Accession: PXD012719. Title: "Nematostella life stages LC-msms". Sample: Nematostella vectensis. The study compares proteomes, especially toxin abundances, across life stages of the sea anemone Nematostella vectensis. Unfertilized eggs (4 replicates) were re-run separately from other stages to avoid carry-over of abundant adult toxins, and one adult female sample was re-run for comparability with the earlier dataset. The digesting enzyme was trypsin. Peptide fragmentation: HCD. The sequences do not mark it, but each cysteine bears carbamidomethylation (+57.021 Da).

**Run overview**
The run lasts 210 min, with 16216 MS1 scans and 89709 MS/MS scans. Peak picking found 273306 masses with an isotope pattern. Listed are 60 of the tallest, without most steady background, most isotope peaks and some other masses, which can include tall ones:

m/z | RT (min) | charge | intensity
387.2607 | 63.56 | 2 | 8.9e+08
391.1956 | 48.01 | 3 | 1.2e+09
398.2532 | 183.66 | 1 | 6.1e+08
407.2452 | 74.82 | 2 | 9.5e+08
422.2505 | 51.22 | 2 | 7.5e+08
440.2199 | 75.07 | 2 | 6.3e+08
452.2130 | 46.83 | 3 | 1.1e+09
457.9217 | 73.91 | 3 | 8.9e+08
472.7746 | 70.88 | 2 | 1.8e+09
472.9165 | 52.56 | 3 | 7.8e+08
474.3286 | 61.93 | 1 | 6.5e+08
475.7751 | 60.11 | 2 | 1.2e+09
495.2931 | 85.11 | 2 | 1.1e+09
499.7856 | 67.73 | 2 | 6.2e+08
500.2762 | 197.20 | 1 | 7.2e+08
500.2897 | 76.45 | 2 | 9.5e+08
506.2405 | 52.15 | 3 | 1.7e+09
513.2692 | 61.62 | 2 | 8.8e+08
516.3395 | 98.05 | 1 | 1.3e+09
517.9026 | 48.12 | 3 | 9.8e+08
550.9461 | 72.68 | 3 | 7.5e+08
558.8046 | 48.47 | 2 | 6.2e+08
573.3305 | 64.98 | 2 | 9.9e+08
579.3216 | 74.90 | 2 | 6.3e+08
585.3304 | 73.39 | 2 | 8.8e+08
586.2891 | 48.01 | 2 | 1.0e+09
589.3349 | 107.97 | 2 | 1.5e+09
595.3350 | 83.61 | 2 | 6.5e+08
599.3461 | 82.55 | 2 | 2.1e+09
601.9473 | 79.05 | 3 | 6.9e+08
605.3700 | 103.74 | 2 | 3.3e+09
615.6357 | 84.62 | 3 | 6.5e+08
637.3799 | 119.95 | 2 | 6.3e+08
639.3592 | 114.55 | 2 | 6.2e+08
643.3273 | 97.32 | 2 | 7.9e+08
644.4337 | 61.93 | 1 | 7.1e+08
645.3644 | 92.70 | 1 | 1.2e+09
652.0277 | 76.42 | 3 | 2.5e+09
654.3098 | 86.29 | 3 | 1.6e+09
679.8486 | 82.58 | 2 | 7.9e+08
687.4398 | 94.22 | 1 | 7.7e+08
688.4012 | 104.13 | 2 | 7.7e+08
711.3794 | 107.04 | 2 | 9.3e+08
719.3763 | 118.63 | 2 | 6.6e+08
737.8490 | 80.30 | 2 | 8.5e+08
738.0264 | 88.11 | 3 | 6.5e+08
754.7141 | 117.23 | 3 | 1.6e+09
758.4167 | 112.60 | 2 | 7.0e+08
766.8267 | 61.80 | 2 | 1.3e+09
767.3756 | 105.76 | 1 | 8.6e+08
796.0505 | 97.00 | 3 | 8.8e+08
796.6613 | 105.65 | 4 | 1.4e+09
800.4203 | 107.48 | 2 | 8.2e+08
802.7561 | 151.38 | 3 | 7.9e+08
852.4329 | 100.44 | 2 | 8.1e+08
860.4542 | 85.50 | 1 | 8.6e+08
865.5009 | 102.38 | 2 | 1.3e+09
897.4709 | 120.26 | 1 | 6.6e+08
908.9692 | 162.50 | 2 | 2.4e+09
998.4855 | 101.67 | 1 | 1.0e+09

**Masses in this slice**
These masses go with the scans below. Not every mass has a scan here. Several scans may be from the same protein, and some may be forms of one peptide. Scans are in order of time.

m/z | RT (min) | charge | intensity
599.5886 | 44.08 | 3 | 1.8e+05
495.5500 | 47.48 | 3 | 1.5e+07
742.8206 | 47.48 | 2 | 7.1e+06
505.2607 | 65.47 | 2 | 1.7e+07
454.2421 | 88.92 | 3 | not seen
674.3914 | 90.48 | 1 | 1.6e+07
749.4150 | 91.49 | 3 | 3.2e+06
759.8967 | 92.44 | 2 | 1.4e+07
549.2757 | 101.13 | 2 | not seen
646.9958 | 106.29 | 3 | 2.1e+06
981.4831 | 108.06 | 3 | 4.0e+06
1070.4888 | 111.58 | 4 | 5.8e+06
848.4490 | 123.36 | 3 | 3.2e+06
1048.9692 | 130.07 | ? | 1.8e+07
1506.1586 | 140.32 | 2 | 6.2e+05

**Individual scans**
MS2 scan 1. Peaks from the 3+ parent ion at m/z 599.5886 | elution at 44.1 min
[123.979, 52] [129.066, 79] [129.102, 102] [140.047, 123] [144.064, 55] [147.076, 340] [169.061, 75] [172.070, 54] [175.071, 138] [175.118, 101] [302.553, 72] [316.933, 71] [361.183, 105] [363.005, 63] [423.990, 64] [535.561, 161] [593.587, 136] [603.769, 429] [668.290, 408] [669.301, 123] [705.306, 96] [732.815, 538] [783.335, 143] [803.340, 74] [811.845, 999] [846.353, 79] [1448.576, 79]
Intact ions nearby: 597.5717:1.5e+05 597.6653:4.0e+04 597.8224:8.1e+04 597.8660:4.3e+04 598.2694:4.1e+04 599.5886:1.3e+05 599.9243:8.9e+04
Proposed peptide: SSGTEESREESQEADR [99%]
Interpreted peaks: y1 (175.12); y3 (361.18); y10++ (603.77); y11++ (668.29); y12++ (732.82); y13++ (783.34); y14++ (811.85); b2 (175.07); y15-H2O++ (846.35); a2 (147.08); precursor-H2O+++ (593.59)

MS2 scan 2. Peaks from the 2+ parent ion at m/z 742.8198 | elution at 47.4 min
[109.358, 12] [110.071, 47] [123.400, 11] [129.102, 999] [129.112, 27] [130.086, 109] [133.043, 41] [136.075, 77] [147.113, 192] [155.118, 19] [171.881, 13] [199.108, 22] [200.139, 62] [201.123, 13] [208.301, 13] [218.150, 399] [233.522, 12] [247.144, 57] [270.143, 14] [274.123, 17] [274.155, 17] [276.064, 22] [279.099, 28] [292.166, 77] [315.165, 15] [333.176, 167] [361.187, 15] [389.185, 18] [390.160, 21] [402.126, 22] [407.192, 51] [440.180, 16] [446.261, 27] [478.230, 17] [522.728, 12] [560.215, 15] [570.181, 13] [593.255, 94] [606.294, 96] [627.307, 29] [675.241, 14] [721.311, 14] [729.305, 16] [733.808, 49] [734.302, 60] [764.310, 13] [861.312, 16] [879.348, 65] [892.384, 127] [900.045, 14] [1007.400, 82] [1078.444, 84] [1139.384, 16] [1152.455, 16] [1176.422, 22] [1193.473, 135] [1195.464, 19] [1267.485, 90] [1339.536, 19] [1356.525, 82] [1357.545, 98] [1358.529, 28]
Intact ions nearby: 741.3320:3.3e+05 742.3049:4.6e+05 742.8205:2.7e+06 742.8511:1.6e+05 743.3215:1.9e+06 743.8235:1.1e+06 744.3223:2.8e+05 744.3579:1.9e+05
Proposed peptide: KYDADGNDCIDAK [99%]
Interpreted peaks: y1 (147.11); y2 (218.15); y3 (333.18); y4 (446.26); y5 (606.29); y6 (721.31); y8 (892.38); y9 (1007.40); y10 (1078.44); y11 (1193.47); y12 (1356.53); b2 (292.17); b3 (407.19); b4 (478.23); b5 (593.26); b8 (879.35); b8++ (440.18); b10 (1152.46); b11 (1267.49); y1-H2O (129.10); y1-NH3 (130.09); y2-H2O (200.14); y2-NH3 (201.12); y3-H2O (315.17); b2-H2O (274.16); b3-H2O (389.19); precursor-H2O++ (733.81); precursor-NH3++ (734.30); int. CI (274.12); int. DC (276.06); int. YD (279.10); int. DGND (402.13); imm. C(cam) (133.04); imm. Y (136.08)

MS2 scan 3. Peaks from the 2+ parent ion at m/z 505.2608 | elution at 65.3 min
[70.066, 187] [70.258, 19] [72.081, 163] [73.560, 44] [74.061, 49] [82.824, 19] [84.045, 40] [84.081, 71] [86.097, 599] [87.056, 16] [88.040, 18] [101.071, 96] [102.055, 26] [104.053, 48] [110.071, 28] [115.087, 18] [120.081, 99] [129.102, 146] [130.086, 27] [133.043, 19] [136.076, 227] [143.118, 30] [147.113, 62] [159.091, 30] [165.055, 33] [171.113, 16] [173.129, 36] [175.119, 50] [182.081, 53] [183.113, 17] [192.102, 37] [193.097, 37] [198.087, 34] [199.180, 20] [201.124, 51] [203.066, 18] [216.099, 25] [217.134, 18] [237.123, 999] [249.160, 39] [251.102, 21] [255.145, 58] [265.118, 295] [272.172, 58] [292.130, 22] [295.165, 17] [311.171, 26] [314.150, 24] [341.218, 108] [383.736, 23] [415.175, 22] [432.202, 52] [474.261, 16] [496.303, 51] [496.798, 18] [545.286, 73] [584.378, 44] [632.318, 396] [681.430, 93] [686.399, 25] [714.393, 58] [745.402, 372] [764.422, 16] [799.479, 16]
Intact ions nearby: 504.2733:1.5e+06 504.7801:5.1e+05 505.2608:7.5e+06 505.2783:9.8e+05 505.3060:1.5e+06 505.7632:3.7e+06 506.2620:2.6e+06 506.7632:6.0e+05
Proposed peptide: TYISLCPR [99%]
Interpreted peaks: y1 (175.12); y2 (272.17); y3 (432.20); y4 (545.29); y5 (632.32); y6 (745.40); b2 (265.12); y2-NH3 (255.15); y3-NH3 (415.18); a1 (74.06); a2 (237.12); int. IS-CO (173.13); int. IS-H2O (183.11); int. IS (201.12); imm. P (70.07); imm. L/I (86.10); imm. C(cam) (133.04); imm. Y (136.08)

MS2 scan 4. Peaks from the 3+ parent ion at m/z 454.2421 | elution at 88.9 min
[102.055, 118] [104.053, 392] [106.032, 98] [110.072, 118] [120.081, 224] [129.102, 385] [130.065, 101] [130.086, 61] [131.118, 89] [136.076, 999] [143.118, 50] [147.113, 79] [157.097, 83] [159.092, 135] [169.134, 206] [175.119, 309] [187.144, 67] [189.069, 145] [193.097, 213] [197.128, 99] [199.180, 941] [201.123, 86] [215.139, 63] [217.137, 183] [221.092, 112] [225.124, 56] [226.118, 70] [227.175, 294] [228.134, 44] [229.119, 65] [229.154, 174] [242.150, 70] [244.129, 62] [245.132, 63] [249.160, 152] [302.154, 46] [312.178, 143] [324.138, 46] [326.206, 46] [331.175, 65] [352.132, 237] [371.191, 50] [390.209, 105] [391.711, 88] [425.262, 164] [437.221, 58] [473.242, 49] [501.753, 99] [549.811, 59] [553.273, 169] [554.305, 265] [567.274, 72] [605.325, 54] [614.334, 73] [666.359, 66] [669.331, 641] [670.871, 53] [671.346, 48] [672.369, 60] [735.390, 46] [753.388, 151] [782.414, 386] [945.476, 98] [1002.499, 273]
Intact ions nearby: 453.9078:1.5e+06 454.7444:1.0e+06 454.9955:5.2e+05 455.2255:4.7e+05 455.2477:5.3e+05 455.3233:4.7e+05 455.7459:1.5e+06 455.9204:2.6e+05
Proposed peptide: LLMGYIDELHR as its M+1 isotope [99%]
Interpreted peaks: y1 (175.12); y2 (312.18); y3 (425.26); y4 (554.31); y5 (669.33); y6 (782.41); y6++ (391.71); y7 (945.48); y7++ (473.24); y8 (1002.50); y8++ (501.75); y9++ (567.27); b2 (227.18); a2 (199.18); int. MG (189.07); int. GY-CO (193.10); int. ID-CO (201.12); int. LM-CO (217.14); int. GY (221.09); int. ID (229.12); int. LM (245.13); int. LMG (302.15); int. MGY (352.13); imm. E (102.06); imm. M (104.05); imm. H (110.07); imm. Y (136.08)

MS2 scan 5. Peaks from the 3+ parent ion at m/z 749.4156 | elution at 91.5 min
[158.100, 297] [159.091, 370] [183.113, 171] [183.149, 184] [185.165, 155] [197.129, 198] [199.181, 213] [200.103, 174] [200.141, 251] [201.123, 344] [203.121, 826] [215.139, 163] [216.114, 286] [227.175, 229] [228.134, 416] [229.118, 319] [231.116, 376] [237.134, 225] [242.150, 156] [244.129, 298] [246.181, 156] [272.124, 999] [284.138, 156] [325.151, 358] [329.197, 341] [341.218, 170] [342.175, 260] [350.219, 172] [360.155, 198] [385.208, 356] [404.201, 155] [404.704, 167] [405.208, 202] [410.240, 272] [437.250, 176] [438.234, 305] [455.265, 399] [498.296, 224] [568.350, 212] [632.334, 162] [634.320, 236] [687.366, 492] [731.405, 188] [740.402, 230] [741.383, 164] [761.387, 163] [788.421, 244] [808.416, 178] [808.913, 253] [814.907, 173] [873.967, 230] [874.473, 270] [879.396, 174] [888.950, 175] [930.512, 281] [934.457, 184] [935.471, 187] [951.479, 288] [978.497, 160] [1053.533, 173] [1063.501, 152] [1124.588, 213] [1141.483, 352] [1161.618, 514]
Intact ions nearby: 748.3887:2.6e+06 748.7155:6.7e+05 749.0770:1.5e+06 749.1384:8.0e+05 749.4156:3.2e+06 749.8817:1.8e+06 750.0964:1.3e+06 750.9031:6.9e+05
Proposed peptide: DGVILIQTDKPIYTPDQTVK as its M+2 isotope [90%]
Interpreted peaks: y2 (246.18); y6 (687.37); y7 (788.42); y8 (951.48); y10 (1161.62); y15++ (873.97); y16++ (930.51); b3 (272.12); b4 (385.21); b5 (498.30); y8-NH3 (934.46); y14-H2O++ (808.42); y14-NH3++ (808.91); a3 (244.13); y15++ isotope (874.47)

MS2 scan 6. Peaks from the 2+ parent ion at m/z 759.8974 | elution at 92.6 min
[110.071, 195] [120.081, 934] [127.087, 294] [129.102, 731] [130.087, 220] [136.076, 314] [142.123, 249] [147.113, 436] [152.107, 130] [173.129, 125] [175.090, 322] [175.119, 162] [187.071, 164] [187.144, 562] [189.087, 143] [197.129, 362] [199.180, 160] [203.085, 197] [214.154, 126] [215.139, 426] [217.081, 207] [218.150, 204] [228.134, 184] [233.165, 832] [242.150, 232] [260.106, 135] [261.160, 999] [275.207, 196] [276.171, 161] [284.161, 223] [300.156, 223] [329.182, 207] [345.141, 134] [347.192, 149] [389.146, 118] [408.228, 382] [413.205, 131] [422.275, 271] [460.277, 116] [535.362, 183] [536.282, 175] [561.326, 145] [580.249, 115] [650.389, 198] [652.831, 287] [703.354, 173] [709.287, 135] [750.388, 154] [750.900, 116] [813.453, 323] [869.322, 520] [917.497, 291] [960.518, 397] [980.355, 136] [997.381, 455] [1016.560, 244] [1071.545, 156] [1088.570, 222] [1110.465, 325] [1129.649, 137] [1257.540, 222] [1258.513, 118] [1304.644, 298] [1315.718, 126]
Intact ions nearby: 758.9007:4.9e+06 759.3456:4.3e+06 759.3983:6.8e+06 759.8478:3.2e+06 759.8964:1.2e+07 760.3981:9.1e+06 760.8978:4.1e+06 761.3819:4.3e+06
Proposed peptide: LTSEQFYDIFKK [99%]
Interpreted peaks: y1 (147.11); y2 (275.21); y3 (422.28); y4 (535.36); y5 (650.39); y6 (813.45); y7 (960.52); y8 (1088.57); y10 (1304.64); y10++ (652.83); y11++ (703.35); b2 (215.14); y1-H2O (129.10); y1-NH3 (130.09); y8-NH3 (1071.55); y8-NH3++ (536.28); b2-H2O (197.13); b3-H2O (284.16); b4-H2O (413.21); a2 (187.14); precursor-H2O++ (750.90); int. SEQ (345.14); imm. F (120.08); imm. Y (136.08)

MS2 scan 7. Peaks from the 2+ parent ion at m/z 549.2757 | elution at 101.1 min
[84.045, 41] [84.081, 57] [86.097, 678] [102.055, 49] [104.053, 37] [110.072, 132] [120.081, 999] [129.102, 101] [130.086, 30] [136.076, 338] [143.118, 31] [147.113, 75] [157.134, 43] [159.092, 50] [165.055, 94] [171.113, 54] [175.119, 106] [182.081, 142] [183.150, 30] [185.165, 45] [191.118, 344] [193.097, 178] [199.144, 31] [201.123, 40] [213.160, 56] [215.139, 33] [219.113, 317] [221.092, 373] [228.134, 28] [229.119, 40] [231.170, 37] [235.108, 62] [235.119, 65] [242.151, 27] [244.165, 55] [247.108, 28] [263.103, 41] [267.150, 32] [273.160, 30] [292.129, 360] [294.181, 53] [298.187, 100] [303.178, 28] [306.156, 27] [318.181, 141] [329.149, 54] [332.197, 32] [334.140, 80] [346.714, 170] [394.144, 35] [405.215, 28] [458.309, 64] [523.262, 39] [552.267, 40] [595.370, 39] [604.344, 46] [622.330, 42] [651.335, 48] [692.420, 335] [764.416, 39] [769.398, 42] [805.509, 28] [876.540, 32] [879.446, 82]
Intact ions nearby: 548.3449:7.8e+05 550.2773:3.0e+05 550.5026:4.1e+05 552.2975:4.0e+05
Proposed peptide: AFDLVEEFK [90%]
Interpreted peaks: y1 (147.11); y2 (294.18); y4 (552.27); y5 (651.34); y6 (764.42); y7 (879.45); b2 (219.11); b3 (334.14); y1-H2O (129.10); y1-NH3 (130.09); y3-H2O (405.22); a2 (191.12); int. LV-CO (185.17); int. DL-CO (201.12); int. LV (213.16); int. DL (229.12); int. FD-CO (235.11); int. FD (263.10); imm. E-H2O (84.05); imm. K-NH3 (84.08); imm. L/I (86.10); imm. E (102.06); imm. F (120.08)

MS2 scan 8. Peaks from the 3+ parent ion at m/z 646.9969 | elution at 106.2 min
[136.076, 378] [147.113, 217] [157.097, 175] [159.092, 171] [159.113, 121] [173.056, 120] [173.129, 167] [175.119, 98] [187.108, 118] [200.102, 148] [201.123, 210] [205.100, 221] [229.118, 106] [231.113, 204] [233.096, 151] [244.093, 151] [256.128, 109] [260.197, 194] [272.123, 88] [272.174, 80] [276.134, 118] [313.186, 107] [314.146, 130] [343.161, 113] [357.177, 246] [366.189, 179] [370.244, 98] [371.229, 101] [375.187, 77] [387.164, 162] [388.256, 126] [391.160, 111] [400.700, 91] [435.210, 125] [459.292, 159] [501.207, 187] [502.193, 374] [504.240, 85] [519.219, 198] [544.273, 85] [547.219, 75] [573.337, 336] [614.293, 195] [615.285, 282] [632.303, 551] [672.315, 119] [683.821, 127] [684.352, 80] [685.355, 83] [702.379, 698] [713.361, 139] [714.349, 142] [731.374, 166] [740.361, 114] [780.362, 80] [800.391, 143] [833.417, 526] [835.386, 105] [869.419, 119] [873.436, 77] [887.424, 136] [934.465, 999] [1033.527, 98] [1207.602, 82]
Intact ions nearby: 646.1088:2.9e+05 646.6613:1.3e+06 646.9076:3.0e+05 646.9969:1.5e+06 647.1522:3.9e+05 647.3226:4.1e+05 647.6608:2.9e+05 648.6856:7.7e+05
Proposed peptide: NLEVFQAGLEVDSEFIK as its M+1 isotope [40%]
Interpreted peaks: y1 (147.11); y2 (260.20); b3 (357.18); b6 (731.37); b6-H2O (713.36); b6-NH3 (714.35)

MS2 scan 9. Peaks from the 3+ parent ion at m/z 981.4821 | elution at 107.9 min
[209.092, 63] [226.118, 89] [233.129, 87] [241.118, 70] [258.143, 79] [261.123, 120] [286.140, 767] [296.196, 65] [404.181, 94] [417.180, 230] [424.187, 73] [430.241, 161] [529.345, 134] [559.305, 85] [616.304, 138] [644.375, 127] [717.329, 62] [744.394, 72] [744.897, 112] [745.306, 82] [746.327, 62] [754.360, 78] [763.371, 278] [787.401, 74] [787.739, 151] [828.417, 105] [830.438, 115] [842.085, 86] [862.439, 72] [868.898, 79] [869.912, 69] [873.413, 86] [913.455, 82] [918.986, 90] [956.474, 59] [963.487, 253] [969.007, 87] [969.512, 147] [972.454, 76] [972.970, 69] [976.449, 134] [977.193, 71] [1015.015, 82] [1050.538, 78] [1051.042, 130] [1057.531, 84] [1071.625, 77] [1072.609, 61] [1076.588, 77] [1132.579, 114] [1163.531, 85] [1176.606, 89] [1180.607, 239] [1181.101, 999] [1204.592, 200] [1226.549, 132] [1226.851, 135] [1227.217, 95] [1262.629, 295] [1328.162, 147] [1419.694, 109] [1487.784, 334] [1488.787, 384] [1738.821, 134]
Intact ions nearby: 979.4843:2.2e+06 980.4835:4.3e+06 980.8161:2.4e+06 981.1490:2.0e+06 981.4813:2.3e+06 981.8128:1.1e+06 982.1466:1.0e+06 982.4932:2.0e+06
Proposed peptide: LRDADTGVQTFPGTDYEITVFGEPGTR [90%]
Interpreted peaks: y4 (430.24); y6 (616.30); y7 (763.37); y8 (862.44); y9 (963.49); y16 (1738.82); y16++ (869.91); b8 (828.42); b9 (956.47); b10 (1057.53); b11 (1204.59)

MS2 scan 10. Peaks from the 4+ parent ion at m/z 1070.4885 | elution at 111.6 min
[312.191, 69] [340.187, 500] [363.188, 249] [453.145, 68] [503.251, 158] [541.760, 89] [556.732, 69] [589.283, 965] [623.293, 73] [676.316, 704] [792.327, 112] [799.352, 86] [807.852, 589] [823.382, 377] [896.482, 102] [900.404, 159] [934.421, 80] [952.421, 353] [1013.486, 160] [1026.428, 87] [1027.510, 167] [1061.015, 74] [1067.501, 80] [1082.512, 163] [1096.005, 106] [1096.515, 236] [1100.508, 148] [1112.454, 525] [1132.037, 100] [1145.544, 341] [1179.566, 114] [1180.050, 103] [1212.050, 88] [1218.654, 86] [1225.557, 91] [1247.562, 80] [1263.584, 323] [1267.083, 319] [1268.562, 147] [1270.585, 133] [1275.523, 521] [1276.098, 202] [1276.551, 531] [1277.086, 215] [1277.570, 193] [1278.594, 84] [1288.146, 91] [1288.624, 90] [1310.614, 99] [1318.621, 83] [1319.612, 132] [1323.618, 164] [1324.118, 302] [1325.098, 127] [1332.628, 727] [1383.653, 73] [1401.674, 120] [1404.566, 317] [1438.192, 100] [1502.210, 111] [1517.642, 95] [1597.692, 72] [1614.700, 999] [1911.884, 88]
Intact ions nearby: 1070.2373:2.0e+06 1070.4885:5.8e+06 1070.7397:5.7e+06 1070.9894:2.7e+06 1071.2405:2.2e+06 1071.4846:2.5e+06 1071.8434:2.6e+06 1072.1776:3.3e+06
Proposed peptide: GIAGDKDENISYPLTVHYCGVCTLPLEYCEFSPESEK as its M+1 isotope [99%]
Interpreted peaks: y3 (363.19); y5 (589.28); y6 (676.32); y7 (823.38); y8 (952.42); y9 (1112.45); y9++ (556.73); y10 (1275.52); y11 (1404.57); y12 (1517.64); y13 (1614.70); y13++ (807.85); b9 (900.40); b10 (1013.49); b11 (1100.51); b12 (1263.58); b19++ (1067.50); b20++ (1096.01); b21++ (1145.54); b22++ (1225.56); b23++ (1276.10); b24++ (1332.63); b27++ (1502.21); y8-H2O (934.42); b11-H2O (1082.51); b11-H2O++ (541.76); b12-H2O++ (623.29); b23-H2O++ (1267.08); b24-H2O++ (1323.62); b24-NH3++ (1324.12); int. PLT (312.19); int. PLE (340.19); int. EYC (453.15); int. PLEY (503.25); int. PLEYCE (792.33); b20++ isotope (1096.52)

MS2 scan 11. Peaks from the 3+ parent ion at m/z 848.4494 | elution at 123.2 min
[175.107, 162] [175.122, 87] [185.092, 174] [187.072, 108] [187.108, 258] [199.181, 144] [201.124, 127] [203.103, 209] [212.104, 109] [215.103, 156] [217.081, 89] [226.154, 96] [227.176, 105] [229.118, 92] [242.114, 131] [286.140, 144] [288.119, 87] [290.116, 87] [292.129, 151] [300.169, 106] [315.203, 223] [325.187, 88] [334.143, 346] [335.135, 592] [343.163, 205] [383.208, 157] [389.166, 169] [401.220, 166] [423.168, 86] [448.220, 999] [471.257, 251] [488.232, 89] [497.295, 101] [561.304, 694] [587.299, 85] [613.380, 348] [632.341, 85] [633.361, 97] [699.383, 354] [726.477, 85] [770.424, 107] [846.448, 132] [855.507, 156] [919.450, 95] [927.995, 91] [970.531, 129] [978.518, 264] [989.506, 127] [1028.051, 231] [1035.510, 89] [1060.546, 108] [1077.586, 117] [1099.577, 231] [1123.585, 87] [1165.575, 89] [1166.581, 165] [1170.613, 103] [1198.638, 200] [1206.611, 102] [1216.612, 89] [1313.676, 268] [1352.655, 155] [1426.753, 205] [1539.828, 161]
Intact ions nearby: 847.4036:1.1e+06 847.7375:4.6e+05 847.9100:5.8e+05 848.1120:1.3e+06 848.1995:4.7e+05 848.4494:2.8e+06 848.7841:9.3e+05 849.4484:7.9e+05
Proposed peptide: TTGEVVTDSILLDVEDELPNKVR as its M+1 isotope [99%]
Interpreted peaks: y1 (175.12); y5 (613.38); y7 (855.51); y8 (970.53); y9 (1099.58); y10 (1198.64); y11 (1313.68); y12 (1426.75); y13 (1539.83); y13++ (770.42); y16++ (928.00); y17++ (978.52); y18++ (1028.05); y19++ (1077.59); y21++ (1170.61); b2 (203.10); b4 (389.17); b5 (488.23); b6 (587.30); b2-H2O (185.09); b3-H2O (242.11); a2 (175.11); int. GEV (286.14); int. TGE (288.12); int. LPN (325.19)

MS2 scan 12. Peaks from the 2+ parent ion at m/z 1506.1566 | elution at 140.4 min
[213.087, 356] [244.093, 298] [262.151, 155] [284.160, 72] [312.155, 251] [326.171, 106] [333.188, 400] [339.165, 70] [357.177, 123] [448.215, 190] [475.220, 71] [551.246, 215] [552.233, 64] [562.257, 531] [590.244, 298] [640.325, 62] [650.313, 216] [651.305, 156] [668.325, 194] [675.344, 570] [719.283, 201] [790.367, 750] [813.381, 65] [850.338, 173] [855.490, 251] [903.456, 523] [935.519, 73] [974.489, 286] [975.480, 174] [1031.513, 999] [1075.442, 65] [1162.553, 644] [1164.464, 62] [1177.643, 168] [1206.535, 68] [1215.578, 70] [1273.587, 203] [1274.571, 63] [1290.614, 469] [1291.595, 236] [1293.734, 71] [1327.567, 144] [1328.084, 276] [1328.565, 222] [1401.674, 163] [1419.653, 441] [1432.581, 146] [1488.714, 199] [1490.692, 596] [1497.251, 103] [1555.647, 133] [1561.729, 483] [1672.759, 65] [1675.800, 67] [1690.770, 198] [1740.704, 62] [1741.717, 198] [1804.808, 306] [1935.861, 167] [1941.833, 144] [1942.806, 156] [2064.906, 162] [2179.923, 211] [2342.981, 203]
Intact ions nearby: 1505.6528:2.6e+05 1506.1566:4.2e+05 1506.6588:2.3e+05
Proposed peptide: ENLPDVYDEMNEAAEQMGALDINDASR as its M+1 isotope [99%]
Interpreted peaks: y2 (262.15); y3 (333.19); y4 (448.22); y5 (562.26); y6 (675.34); y7 (790.37); y8 (903.46); y9 (974.49); y10 (1031.51); y11 (1162.55); y12 (1290.61); y13 (1419.65); y14 (1490.69); y15 (1561.73); y16 (1690.77); y17 (1804.81); y18 (1935.86); y19 (2064.91); y20 (2179.92); y21 (2342.98); y24++ (1327.57); b2 (244.09); b3 (357.18); b6 (668.33); y12-NH3 (1273.59); y16-H2O (1672.76); b3-H2O (339.17); b5-H2O (551.25); b5-NH3 (552.23); b6-H2O (650.31); b6-NH3 (651.31); b7-H2O (813.38); int. PD (213.09); int. PDV (312.16); int. LPD (326.17); int. PDVY (475.22); int. PDVYD (590.24)

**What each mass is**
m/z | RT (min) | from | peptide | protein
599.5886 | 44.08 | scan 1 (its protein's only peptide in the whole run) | SSGTEESREESQEADR | Transcription elongation regulator 1 (A7RZN2) (rests on one peptide)
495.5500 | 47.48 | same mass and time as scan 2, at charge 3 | KYDADGNDCIDAK | EF-hand domain-containing protein (A7RRJ5)
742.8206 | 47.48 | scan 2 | KYDADGNDCIDAK | EF-hand domain-containing protein (A7RRJ5)
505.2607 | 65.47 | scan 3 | TYISLCPR | Cytochrome c oxidase subunit (A7RJL7)
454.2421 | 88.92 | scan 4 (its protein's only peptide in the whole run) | LLMGYIDELHR as its M+1 isotope | Transcription elongation regulator 1 (A7RZN2) (rests on one peptide)
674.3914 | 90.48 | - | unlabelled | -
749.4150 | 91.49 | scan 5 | DGVILIQTDKPIYTPDQTVK as its M+2 isotope | NvC3-1
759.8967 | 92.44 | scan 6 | LTSEQFYDIFKK | EF-hand domain-containing protein (A7RRJ5)
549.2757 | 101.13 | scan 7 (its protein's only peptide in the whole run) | AFDLVEEFK | Nicalin (A7SNU3) (rests on one peptide)
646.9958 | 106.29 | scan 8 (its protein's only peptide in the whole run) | NLEVFQAGLEVDSEFIK as its M+1 isotope (only a guess) | Nicalin (A7SNU3), if the peptide is right (rests on one peptide)
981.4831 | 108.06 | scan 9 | LRDADTGVQTFPGTDYEITVFGEPGTR | NvC3-1
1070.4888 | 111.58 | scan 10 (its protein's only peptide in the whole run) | GIAGDKDENISYPLTVHYCGVCTLPLEYCEFSPESEK as its M+1 isotope | Density-regulated protein (A7S4N9) (rests on one peptide)
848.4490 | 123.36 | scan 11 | TTGEVVTDSILLDVEDELPNKVR as its M+1 isotope | NvC3-1
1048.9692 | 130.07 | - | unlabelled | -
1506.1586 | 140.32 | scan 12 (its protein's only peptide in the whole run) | ENLPDVYDEMNEAAEQMGALDINDASR as its M+1 isotope | Density-regulated protein (A7S4N9) (rests on one peptide)

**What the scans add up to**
- Scans 1 and 4: 2 peptides of Transcription elongation regulator 1 (NEMVEDRAFT_v1g183813, A7RZN2). These scans cover residues 241-256 and 801-811 of its 830 residues.
- Scans 2 and 6: 2 peptides of EF-hand domain-containing protein (NEMVEDRAFT_v1g236565, A7RRJ5). These scans cover residues 22-45 of its 187 residues.
- Scans 5, 9 and 11: 3 peptides of Complement component C3 (NvC3-1, B9X080). These scans cover residues 123-142 and 540-589 of its 1708 residues.
- Scans 10 and 12: 2 peptides of Density-regulated protein (NEMVEDRAFT_v1g185620, A7S4N9). These scans cover residues 13-49 and 56-82 of its 188 residues.